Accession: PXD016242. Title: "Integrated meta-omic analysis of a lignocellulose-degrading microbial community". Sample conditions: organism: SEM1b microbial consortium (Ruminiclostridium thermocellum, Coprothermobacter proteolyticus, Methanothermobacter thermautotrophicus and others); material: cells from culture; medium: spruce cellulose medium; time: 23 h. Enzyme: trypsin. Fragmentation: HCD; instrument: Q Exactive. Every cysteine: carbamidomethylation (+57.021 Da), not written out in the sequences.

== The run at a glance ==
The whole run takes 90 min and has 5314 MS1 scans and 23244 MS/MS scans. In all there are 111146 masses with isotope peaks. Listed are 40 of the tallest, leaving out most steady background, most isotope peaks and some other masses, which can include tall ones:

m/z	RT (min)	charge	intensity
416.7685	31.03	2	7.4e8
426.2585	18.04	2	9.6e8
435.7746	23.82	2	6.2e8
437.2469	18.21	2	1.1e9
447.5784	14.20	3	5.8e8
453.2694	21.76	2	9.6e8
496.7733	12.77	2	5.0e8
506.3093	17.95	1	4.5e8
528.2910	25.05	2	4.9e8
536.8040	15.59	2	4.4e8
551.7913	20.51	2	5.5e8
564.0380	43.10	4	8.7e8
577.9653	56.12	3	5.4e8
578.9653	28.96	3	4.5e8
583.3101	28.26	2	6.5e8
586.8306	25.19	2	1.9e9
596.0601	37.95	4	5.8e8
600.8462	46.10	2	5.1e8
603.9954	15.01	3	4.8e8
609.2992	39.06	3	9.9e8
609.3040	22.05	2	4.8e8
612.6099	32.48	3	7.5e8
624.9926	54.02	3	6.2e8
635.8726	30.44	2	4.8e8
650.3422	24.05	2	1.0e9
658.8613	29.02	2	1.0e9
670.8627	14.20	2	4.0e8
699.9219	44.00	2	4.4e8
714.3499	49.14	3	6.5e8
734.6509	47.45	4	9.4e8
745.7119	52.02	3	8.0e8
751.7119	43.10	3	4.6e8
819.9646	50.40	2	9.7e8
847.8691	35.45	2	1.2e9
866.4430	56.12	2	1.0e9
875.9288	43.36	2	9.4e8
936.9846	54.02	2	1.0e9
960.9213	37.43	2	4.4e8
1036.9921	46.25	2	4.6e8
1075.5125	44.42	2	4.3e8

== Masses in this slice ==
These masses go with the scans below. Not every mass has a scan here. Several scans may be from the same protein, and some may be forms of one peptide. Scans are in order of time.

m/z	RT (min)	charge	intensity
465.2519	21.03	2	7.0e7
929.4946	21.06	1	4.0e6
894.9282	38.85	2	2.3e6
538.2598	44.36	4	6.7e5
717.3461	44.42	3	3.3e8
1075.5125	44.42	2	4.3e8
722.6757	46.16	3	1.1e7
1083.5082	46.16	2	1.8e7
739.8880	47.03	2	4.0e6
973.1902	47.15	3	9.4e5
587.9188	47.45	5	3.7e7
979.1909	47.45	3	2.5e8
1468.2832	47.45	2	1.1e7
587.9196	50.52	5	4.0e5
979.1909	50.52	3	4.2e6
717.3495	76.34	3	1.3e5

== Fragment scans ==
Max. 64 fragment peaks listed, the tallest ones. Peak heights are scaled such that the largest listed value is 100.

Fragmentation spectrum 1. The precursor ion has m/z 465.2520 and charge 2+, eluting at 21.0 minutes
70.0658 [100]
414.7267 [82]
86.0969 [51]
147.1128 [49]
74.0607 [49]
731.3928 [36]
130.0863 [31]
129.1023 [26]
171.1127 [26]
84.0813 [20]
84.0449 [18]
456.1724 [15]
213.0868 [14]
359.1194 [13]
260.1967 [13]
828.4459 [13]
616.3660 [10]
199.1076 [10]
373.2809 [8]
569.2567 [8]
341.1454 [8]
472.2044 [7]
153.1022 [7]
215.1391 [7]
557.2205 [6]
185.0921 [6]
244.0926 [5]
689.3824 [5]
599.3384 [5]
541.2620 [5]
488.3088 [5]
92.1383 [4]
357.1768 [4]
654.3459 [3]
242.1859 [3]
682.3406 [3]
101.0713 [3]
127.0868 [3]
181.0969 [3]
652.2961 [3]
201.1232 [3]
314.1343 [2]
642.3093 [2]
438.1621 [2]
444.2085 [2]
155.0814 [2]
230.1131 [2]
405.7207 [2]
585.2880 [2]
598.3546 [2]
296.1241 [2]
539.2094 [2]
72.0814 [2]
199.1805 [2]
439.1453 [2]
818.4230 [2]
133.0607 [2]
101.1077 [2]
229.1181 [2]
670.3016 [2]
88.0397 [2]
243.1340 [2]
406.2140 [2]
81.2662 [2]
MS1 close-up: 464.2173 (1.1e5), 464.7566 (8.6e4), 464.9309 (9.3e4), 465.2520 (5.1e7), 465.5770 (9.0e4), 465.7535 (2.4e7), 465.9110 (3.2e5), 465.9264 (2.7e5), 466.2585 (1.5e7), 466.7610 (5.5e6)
Possible sequences: {"TPDQDLLK": "99%"}
Source protein: Extracellular solute-binding protein family 1 (Cthe_1020, A3DE73, Acetivibrio thermocellus)
Fragment annotation:
m/z 147.11: y1+
m/z 260.20: y2+
m/z 373.28: y3+
m/z 488.31: y4+
m/z 616.37: y5+
m/z 731.39: y6+
m/z 828.45: y7+
m/z 414.73: y7++
m/z 199.11: b2+
m/z 314.13: b3+
m/z 557.22: b5+
m/z 670.30: b6+
m/z 129.10: y1-H2O+
m/z 130.09: y1-NH3+
m/z 242.19: y2-H2O+
m/z 598.35: y5-H2O+
m/z 599.34: y5-NH3+
m/z 405.72: y7-H2O++
m/z 406.21: y7-NH3++
m/z 181.10: b2-H2O+
m/z 296.12: b3-H2O+
m/z 539.21: b5-H2O+
m/z 652.30: b6-H2O+
m/z 74.06: a1+
m/z 171.11: a2+
m/z 642.31: a6+
m/z 185.09: PD-CO internal
m/z 201.12: DL-CO internal
m/z 213.09: PD internal
m/z 229.12: DL internal
m/z 244.09: DQ internal
m/z 341.15: PDQ internal
m/z 357.18: QDL internal
m/z 359.12: DQD internal
m/z 456.17: PDQD internal
m/z 472.20: DQDL internal
m/z 569.26: PDQDL internal
m/z 682.34: PDQDLL internal
m/z 70.07: Imm-P
m/z 84.04: Imm-Q-NH3
m/z 84.08: Imm-K-NH3
m/z 86.10: Imm-L/I
m/z 88.04: Imm-D
m/z 101.07: Imm-Q
m/z 101.11: Imm-K

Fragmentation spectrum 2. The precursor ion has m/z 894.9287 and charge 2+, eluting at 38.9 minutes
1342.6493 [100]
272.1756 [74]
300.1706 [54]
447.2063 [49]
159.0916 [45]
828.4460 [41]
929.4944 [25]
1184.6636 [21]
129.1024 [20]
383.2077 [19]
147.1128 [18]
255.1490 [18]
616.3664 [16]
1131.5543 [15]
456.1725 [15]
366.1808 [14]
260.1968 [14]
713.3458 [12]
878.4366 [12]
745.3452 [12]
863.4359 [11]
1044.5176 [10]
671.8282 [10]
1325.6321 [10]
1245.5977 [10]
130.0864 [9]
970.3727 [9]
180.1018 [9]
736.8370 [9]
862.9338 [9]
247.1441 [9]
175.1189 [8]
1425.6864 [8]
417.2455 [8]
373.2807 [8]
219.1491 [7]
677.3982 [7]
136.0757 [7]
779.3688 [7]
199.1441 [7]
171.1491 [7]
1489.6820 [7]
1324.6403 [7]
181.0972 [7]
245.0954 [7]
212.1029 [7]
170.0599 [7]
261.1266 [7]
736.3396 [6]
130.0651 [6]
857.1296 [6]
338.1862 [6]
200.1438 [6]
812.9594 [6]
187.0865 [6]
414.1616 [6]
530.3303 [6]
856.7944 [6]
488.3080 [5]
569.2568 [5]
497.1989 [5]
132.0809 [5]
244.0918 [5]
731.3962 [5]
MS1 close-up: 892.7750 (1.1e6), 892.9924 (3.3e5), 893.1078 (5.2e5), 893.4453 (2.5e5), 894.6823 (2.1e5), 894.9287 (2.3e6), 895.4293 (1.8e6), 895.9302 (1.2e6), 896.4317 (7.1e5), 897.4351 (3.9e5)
Compared with scan 1, the neutral mass is about 859.35 Da heavier. Recurring here: that scan's y1+, y2+, y3+, y4+, y5+, y6+ and y7+.
Possible sequences: {"WIM[Oxidation]PNSDTPDQDLLK": "99%"}
Source protein: Extracellular solute-binding protein family 1 (Cthe_1020, A3DE73, Acetivibrio thermocellus)
Fragment annotation:
m/z 147.11: y1+
m/z 260.20: y2+
m/z 373.28: y3+
m/z 488.31: y4+
m/z 616.37: y5+
m/z 731.40: y6+
m/z 828.45: y7+
m/z 929.49: y8+
m/z 1044.52: y9+
m/z 1131.55: y10+
m/z 1245.60: y11+
m/z 1342.65: y12+
m/z 671.83: y12++
m/z 1489.68: y13+
m/z 300.17: b2+
m/z 447.21: b3+
m/z 129.10: y1-H2O+
m/z 130.09: y1-NH3+
m/z 1324.64: y12-H2O+
m/z 1325.63: y12-NH3+
m/z 1425.69: y13-CH4SO+
m/z 736.34: y13-H2O++
m/z 736.84: y13-NH3++
m/z 383.21: b3-CH4SO+
m/z 272.18: a2+
m/z 862.93: p-CH4SO++
m/z 212.10: PN internal
m/z 244.09: DQ internal
m/z 245.10: M[Oxidation]P internal
m/z 261.13: IM[Oxidation] internal
m/z 414.16: PNSD internal
m/z 456.17: PDQD internal
m/z 569.26: PDQDL internal
m/z 159.09: Imm-W
m/z 863.44: p-CH4SO++ isotope

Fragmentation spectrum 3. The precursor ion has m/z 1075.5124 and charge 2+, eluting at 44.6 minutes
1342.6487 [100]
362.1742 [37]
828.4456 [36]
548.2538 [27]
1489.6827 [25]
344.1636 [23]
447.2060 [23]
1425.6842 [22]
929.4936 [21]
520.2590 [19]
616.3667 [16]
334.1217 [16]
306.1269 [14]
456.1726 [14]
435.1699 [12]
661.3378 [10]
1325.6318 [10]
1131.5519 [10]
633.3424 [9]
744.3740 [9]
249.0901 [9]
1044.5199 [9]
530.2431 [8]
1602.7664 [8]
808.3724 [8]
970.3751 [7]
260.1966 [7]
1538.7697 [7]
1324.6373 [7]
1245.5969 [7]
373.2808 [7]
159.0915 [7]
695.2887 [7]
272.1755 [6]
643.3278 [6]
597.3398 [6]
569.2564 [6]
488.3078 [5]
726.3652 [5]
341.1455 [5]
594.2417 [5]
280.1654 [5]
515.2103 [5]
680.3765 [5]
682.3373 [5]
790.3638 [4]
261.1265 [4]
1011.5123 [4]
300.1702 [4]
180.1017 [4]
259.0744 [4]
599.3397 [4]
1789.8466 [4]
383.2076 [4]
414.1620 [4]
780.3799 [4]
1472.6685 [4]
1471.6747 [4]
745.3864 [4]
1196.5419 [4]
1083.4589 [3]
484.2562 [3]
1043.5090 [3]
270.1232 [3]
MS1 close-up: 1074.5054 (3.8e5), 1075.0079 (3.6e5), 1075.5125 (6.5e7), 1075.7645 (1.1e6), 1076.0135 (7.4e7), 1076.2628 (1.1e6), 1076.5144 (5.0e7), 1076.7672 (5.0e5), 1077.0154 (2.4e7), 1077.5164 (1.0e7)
Against scan 2, the neutral mass is about 361.17 Da heavier. The peaks in common include scan 2's y5+, y7+, y8+, y9+, y10+, y11+, y12+ and y13+. Shifted by that mass: that scan's b2+ to 661.34 (b5+ here), b3+ to 808.37 (b6+ here).
Possible sequences: {"LTM[Oxidation]WIM[Oxidation]PNSDTPDQDLLK": "98%"}
Source protein: Extracellular solute-binding protein family 1 (Cthe_1020, A3DE73, Acetivibrio thermocellus)
Fragment annotation:
m/z 260.20: y2+
m/z 373.28: y3+
m/z 488.31: y4+
m/z 616.37: y5+
m/z 828.45: y7+
m/z 929.49: y8+
m/z 1044.52: y9+
m/z 1131.55: y10+
m/z 1245.60: y11+
m/z 1342.65: y12+
m/z 1489.68: y13+
m/z 1602.77: y14+
m/z 362.17: b3+
m/z 548.25: b4+
m/z 661.34: b5+
m/z 808.37: b6+
m/z 599.34: y5-NH3+
m/z 1324.64: y12-H2O+
m/z 1325.63: y12-NH3+
m/z 1425.68: y13-CH4SO+
m/z 1471.67: y13-H2O+
m/z 1472.67: y13-NH3+
m/z 1538.77: y14-CH4SO+
m/z 344.16: b3-H2O+
m/z 484.26: b4-CH4SO+
m/z 530.24: b4-H2O+
m/z 597.34: b5-CH4SO+
m/z 643.33: b5-H2O+
m/z 744.37: b6-CH4SO+
m/z 790.36: b6-H2O+
m/z 520.26: a4+
m/z 633.34: a5+
m/z 780.38: a6+
m/z 1043.51: p-CH4SO++
m/z 249.09: TM[Oxidation] internal
m/z 261.13: IM[Oxidation] internal
m/z 272.18: WI-CO internal
m/z 300.17: WI internal
m/z 306.13: M[Oxidation]W-CO internal
m/z 334.12: M[Oxidation]W internal
m/z 341.15: PDQ internal
m/z 414.16: PNSD internal
m/z 435.17: TM[Oxidation]W internal
m/z 447.21: M[Oxidation]WI internal
m/z 456.17: PDQD internal
m/z 515.21: PNSDT internal
m/z 569.26: PDQDL internal
m/z 594.24: M[Oxidation]WIM[Oxidation] internal
m/z 682.34: PDQDLL internal
m/z 159.09: Imm-W

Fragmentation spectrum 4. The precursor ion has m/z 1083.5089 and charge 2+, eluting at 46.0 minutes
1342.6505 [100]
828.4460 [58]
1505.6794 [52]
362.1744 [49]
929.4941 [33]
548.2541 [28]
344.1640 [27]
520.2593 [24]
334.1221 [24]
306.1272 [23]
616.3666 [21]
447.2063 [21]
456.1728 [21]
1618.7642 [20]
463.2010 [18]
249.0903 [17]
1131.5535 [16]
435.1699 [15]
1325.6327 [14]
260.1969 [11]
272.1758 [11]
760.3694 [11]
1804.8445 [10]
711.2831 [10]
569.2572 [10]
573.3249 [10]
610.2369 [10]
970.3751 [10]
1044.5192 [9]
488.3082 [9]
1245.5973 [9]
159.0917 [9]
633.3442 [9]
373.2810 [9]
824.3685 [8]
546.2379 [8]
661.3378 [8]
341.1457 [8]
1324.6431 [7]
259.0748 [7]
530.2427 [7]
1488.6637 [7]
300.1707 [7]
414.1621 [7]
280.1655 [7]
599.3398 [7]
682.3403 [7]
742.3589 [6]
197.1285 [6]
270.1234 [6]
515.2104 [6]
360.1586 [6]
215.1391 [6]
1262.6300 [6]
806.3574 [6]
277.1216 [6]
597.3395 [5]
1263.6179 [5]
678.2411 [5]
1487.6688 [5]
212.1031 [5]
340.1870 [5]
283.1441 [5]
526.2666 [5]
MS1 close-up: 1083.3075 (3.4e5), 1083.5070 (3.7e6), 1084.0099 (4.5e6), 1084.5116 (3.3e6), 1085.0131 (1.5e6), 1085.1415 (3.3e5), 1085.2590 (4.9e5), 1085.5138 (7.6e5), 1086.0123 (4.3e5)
Relative to scan 3, this peptide measures about 15.99 Da heavier. The peaks in common include that scan's y4+, y5+, y7+, y8+, y9+, y10+, y11+ and y12+. Moved by the same mass: that scan's b6+ to 824.37, y13+ to 1505.68, y14+ to 1618.76.
Possible sequences: {"LTM[Oxidation]WIM[Dioxidation]PNSDTPDQDLLK": "90%"}
Source protein: Extracellular solute-binding protein family 1 (Cthe_1020, A3DE73, Acetivibrio thermocellus)
Fragment annotation:
m/z 260.20: y2+
m/z 373.28: y3+
m/z 488.31: y4+
m/z 616.37: y5+
m/z 828.45: y7+
m/z 929.49: y8+
m/z 1044.52: y9+
m/z 1131.55: y10+
m/z 1245.60: y11+
m/z 1342.65: y12+
m/z 1505.68: y13+
m/z 1618.76: y14+
m/z 1804.84: y15+
m/z 215.14: b2+
m/z 362.17: b3+
m/z 548.25: b4+
m/z 661.34: b5+
m/z 824.37: b6+
m/z 599.34: y5-NH3+
m/z 1324.64: y12-H2O+
m/z 1325.63: y12-NH3+
m/z 1487.67: y13-H2O+
m/z 1488.66: y13-NH3+
m/z 197.13: b2-H2O+
m/z 344.16: b3-H2O+
m/z 530.24: b4-H2O+
m/z 597.34: b5-CH4SO+
m/z 760.37: b6-CH4SO+
m/z 806.36: b6-H2O+
m/z 520.26: a4+
m/z 633.34: a5+
m/z 212.10: PN internal
m/z 249.09: TM[Oxidation] internal
m/z 272.18: WI-CO internal
m/z 277.12: IM[Dioxidation] internal
m/z 300.17: WI internal
m/z 306.13: M[Oxidation]W-CO internal
m/z 334.12: M[Oxidation]W internal
m/z 341.15: PDQ internal
m/z 414.16: PNSD internal
m/z 435.17: TM[Oxidation]W internal
m/z 447.21: M[Oxidation]WI internal
m/z 456.17: PDQD internal
m/z 463.20: WIM[Dioxidation] internal
m/z 515.21: PNSDT internal
m/z 569.26: PDQDL internal
m/z 610.24: M[Oxidation]WIM[Dioxidation] internal
m/z 682.34: PDQDLL internal
m/z 159.09: Imm-W

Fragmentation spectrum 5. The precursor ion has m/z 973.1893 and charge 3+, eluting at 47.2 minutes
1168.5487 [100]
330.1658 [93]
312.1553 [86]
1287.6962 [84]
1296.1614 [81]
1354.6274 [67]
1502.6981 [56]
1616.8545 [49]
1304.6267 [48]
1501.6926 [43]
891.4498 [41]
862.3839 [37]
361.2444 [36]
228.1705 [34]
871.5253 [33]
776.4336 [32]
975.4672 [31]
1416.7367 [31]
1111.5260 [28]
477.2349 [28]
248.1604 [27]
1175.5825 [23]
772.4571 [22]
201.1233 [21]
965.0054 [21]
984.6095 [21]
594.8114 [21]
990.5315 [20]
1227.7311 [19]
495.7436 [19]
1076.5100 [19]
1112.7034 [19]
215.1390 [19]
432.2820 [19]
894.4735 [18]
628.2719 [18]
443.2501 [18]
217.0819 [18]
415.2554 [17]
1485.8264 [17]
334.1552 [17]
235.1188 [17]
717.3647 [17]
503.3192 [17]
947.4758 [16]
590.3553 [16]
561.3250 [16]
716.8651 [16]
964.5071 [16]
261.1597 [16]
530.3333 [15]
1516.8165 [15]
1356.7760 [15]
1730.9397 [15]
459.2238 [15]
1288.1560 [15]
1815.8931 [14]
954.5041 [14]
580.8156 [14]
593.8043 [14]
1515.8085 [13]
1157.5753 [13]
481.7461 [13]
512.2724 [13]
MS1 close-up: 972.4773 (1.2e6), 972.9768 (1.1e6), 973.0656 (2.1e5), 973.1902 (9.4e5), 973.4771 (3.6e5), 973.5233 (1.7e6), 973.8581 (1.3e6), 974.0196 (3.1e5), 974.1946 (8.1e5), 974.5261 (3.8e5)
Possible sequences: {"VVKPFT[Dehydrated]DANPHITVEPTVVDWSAALTK": "50%", "VVKPFTD[Dehydrated]ANPHITVEPTVVDWSAALTK": "30%", "something unlisted": "20%"}
Source protein: Extracellular solute-binding protein family 1 (Cthe_1020, A3DE73, Acetivibrio thermocellus)
Fragment annotation, taking the likeliest candidate:
m/z 248.16: y2+
m/z 361.24: y3+
m/z 432.28: y4+
m/z 503.32: y5+
m/z 590.36: y6+
m/z 776.43: y7+
m/z 891.45: y8+
m/z 990.53: y9+
m/z 1287.70: y12+
m/z 1416.74: y13+
m/z 1515.81: y14+
m/z 1616.85: y15+
m/z 1296.16: y24++
m/z 954.50: b9+
m/z 594.81: b11++
m/z 415.26: y4-NH3+
m/z 312.16: TVE-H2O internal
m/z 330.17: TVE internal
m/z 443.25: ITVE internal
m/z 512.27: PTVVD internal
m/z 628.27: PFT[Dehydrated]DAN internal
m/z 1516.82: y14+ isotope

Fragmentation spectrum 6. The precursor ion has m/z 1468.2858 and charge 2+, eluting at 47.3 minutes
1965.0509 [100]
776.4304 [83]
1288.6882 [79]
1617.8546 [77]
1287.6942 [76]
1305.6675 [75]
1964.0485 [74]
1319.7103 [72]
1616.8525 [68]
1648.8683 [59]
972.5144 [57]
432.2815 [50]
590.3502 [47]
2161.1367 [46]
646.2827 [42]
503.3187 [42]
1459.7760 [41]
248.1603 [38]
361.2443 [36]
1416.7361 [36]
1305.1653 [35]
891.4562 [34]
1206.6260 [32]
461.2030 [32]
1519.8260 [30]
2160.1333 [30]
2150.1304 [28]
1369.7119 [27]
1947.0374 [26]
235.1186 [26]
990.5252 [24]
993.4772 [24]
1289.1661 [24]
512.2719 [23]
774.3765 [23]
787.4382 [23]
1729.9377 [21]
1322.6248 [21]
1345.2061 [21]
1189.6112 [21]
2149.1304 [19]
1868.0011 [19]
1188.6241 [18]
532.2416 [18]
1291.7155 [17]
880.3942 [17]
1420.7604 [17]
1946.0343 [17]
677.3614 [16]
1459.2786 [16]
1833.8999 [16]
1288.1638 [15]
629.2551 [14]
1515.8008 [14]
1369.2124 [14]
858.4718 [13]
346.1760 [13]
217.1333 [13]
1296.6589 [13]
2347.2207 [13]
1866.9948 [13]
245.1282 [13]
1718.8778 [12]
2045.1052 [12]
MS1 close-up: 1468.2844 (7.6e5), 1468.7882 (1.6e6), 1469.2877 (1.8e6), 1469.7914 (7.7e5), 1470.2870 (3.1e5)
Possible sequences: {"VVKPFTDANPHITVEPTVVDWSAALTK": "99%"}
Source protein: Extracellular solute-binding protein family 1 (Cthe_1020, A3DE73, Acetivibrio thermocellus)
Fragment annotation:
m/z 248.16: y2+
m/z 361.24: y3+
m/z 432.28: y4+
m/z 503.32: y5+
m/z 590.35: y6+
m/z 776.43: y7+
m/z 891.46: y8+
m/z 990.53: y9+
m/z 1287.69: y12+
m/z 1416.74: y13+
m/z 1515.80: y14+
m/z 1616.85: y15+
m/z 1729.94: y16+
m/z 1866.99: y17+
m/z 1964.05: y18+
m/z 2149.13: y20+
m/z 1305.17: y24++
m/z 1369.21: y25++
m/z 787.44: b7+
m/z 858.47: b8+
m/z 972.51: b9+
m/z 1206.63: b11+
m/z 1319.71: b12+
m/z 1420.76: b13+
m/z 1519.83: b14+
m/z 1648.87: b15+
m/z 1946.03: b18+
m/z 2045.11: b19+
m/z 2160.13: b20+
m/z 1288.16: b24++
m/z 1947.04: y18-NH3+
m/z 1296.66: y24-NH3++
m/z 1188.62: b11-H2O+
m/z 1291.72: a12+
m/z 1459.28: p-H2O++
m/z 1459.78: p-NH3++
m/z 217.13: PF-CO internal
m/z 235.12: PH internal
m/z 245.13: PF internal
m/z 346.18: PFT internal
m/z 461.20: PFTD internal
m/z 512.27: PTVVD internal
m/z 532.24: PFTDA internal
m/z 646.28: PFTDAN internal
m/z 677.36: PHITVE internal
m/z 1288.69: y12+ isotope
m/z 1305.67: y24++ isotope
m/z 1369.71: y25++ isotope
m/z 1617.85: y15+ isotope
m/z 1868.00: y17+ isotope
m/z 1965.05: y18+ isotope
m/z 2150.13: y20+ isotope
m/z 2161.14: b20+ isotope

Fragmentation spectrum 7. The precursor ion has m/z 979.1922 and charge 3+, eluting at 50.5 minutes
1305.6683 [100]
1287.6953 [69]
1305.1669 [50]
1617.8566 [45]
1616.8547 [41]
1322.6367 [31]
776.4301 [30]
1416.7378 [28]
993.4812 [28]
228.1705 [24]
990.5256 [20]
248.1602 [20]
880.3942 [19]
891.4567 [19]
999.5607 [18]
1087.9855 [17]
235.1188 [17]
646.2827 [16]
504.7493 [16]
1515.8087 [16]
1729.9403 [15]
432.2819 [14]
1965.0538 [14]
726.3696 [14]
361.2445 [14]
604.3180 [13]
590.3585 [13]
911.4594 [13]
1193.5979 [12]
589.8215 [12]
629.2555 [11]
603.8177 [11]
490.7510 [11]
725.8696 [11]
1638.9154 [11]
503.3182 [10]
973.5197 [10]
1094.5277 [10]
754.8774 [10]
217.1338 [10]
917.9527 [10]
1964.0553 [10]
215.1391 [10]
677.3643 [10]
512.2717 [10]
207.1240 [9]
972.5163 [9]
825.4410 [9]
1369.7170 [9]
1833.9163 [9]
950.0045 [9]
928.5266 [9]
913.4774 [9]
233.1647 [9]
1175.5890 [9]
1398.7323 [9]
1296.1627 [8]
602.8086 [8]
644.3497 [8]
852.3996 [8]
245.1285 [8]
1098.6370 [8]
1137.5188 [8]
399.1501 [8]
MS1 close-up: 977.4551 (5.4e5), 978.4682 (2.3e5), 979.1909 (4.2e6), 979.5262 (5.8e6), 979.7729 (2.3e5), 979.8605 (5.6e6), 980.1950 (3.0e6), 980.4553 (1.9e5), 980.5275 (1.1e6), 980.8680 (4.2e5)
Same neutral mass as scan 6, in a different charge state, but 3 min later. Recurring here: scan 6's y9+, y12+, y13+, y14+, y15+, y16+, y18+ and y24++.
Possible sequences: {"VVKPFTDANPHITVEPTVVDWSAALTK": "99%"}
Source protein: Extracellular solute-binding protein family 1 (Cthe_1020, A3DE73, Acetivibrio thermocellus)
Fragment annotation:
m/z 248.16: y2+
m/z 361.24: y3+
m/z 432.28: y4+
m/z 503.32: y5+
m/z 776.43: y7+
m/z 891.46: y8+
m/z 990.53: y9+
m/z 1287.70: y12+
m/z 644.35: y12++
m/z 1416.74: y13+
m/z 1515.81: y14+
m/z 1616.85: y15+
m/z 1729.94: y16+
m/z 1964.06: y18+
m/z 1305.17: y24++
m/z 972.52: b9+
m/z 603.82: b11++
m/z 973.52: b18++
m/z 1398.73: y13-H2O+
m/z 1296.16: y24-H2O++
m/z 512.27: PTVVD internal
m/z 646.28: PFTDAN internal
m/z 677.36: PHITVE internal
m/z 604.32: b11++ isotope
m/z 1305.67: y24++ isotope
m/z 1617.86: y15+ isotope
m/z 1965.05: y18+ isotope

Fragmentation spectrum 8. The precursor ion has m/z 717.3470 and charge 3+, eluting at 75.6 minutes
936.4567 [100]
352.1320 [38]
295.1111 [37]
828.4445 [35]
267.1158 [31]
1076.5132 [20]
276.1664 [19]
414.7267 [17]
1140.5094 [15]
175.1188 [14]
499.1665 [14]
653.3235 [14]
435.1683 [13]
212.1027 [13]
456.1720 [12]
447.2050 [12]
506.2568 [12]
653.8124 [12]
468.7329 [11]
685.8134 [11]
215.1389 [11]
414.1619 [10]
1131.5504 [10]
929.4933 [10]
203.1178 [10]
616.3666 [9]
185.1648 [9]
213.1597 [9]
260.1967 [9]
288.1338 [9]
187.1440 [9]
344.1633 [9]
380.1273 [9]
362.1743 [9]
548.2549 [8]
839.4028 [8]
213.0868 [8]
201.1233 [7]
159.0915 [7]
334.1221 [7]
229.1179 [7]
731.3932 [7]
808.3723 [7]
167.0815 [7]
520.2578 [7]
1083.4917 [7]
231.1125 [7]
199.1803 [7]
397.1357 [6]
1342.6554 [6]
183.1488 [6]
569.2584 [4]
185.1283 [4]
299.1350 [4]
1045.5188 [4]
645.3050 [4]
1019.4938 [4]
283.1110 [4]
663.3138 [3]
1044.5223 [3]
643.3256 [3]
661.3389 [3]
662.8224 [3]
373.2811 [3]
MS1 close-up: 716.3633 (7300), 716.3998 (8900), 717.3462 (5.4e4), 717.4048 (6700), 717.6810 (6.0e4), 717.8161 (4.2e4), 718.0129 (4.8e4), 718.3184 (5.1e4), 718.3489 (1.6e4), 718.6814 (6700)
The same neutral mass as scan 3, at another charge, but 31 min later. Recurring here: scan 3's y2+, y3+, y5+, y7+, y8+, y9+, y10+ and y12+.
Possible sequences: {"LTM[Oxidation]WIM[Oxidation]PNSDTPDQDLLK": "99%"}
Source protein: Extracellular solute-binding protein family 1 (Cthe_1020, A3DE73, Acetivibrio thermocellus)
Fragment annotation:
m/z 260.20: y2+
m/z 373.28: y3+
m/z 187.14: y3++
m/z 616.37: y5+
m/z 731.39: y6+
m/z 828.44: y7+
m/z 414.73: y7++
m/z 929.49: y8+
m/z 1044.52: y9+
m/z 1131.55: y10+
m/z 1342.66: y12+
m/z 215.14: b2+
m/z 362.17: b3+
m/z 548.25: b4+
m/z 661.34: b5+
m/z 808.37: b6+
m/z 662.82: y12-H2O++
m/z 663.31: y12-NH3++
m/z 344.16: b3-H2O+
m/z 643.33: b5-H2O+
m/z 520.26: a4+
m/z 299.14: PNS internal
m/z 414.16: PNSD internal
m/z 435.17: TM[Oxidation]W internal
m/z 447.21: M[Oxidation]WI internal
m/z 456.17: PDQD internal
m/z 569.26: PDQDL internal
m/z 159.09: Imm-W
m/z 1045.52: y9+ isotope

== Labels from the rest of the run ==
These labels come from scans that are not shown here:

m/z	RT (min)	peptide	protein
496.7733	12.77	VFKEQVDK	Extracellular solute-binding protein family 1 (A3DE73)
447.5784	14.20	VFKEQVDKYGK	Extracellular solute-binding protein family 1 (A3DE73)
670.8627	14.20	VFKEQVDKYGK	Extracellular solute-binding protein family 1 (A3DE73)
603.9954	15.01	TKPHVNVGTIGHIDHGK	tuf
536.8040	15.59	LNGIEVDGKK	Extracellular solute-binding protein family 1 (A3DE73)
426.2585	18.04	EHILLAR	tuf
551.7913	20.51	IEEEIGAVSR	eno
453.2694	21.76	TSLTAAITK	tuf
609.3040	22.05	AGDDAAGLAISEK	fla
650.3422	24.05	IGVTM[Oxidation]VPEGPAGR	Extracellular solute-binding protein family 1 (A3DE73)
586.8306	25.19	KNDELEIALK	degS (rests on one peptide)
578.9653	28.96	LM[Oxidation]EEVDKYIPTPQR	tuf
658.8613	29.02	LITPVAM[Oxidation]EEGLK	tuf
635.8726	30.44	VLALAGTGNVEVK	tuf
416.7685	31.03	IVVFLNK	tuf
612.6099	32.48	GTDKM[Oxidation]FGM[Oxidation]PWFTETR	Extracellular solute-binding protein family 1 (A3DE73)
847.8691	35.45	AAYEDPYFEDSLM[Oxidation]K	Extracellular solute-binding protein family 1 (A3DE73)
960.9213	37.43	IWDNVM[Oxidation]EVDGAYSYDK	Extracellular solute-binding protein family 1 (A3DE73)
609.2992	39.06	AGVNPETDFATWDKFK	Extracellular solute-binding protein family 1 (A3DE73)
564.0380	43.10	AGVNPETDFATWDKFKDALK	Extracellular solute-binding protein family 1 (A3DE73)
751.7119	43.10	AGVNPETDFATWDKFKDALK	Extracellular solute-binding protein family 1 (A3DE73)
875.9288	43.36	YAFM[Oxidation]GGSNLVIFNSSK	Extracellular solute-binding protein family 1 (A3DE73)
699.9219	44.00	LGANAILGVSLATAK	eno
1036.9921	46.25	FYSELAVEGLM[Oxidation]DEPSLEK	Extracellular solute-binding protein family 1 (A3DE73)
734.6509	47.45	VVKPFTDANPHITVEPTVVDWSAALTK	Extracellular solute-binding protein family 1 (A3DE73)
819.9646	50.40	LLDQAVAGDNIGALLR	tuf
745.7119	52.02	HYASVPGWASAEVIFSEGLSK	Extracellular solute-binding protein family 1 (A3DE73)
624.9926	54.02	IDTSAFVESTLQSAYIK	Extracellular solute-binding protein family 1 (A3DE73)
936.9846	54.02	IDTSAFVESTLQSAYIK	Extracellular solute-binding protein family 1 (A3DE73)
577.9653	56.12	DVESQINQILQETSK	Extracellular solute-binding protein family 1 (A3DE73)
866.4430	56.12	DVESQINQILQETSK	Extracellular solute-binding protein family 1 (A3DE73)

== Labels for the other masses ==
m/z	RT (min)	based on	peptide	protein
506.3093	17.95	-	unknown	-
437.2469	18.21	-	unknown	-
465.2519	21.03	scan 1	TPDQDLLK	Extracellular solute-binding protein family 1 (A3DE73)
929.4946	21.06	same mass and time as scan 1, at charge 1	TPDQDLLK	Extracellular solute-binding protein family 1 (A3DE73)
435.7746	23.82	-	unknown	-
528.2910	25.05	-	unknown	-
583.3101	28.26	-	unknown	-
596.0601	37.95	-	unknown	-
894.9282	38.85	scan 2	WIM[Oxidation]PNSDTPDQDLLK	Extracellular solute-binding protein family 1 (A3DE73)
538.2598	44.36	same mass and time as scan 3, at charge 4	LTM[Oxidation]WIM[Oxidation]PNSDTPDQDLLK	Extracellular solute-binding protein family 1 (A3DE73)
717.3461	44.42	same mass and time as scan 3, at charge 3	LTM[Oxidation]WIM[Oxidation]PNSDTPDQDLLK	Extracellular solute-binding protein family 1 (A3DE73)
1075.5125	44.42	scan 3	LTM[Oxidation]WIM[Oxidation]PNSDTPDQDLLK	Extracellular solute-binding protein family 1 (A3DE73)
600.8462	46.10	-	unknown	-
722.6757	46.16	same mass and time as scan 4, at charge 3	LTM[Oxidation]WIM[Dioxidation]PNSDTPDQDLLK	Extracellular solute-binding protein family 1 (A3DE73)
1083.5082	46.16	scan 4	LTM[Oxidation]WIM[Dioxidation]PNSDTPDQDLLK	Extracellular solute-binding protein family 1 (A3DE73)
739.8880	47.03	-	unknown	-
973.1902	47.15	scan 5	VVKPFT[Dehydrated]DANPHITVEPTVVDWSAALTK (site uncertain)	Extracellular solute-binding protein family 1 (A3DE73)
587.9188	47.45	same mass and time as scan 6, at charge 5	VVKPFTDANPHITVEPTVVDWSAALTK	Extracellular solute-binding protein family 1 (A3DE73)
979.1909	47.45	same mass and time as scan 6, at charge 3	VVKPFTDANPHITVEPTVVDWSAALTK	Extracellular solute-binding protein family 1 (A3DE73)
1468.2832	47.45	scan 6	VVKPFTDANPHITVEPTVVDWSAALTK	Extracellular solute-binding protein family 1 (A3DE73)
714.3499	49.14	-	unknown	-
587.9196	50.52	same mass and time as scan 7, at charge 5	VVKPFTDANPHITVEPTVVDWSAALTK	Extracellular solute-binding protein family 1 (A3DE73)
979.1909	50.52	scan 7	VVKPFTDANPHITVEPTVVDWSAALTK	Extracellular solute-binding protein family 1 (A3DE73)
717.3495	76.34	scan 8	LTM[Oxidation]WIM[Oxidation]PNSDTPDQDLLK	Extracellular solute-binding protein family 1 (A3DE73)

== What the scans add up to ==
- Scans 1, 2, 3, 4, 5, 6, 7 and 8: 4 peptides of Extracellular solute-binding protein family 1 (Cthe_1020, A3DE73, Acetivibrio thermocellus). These scans cover residues 52-96 of its 459 residues.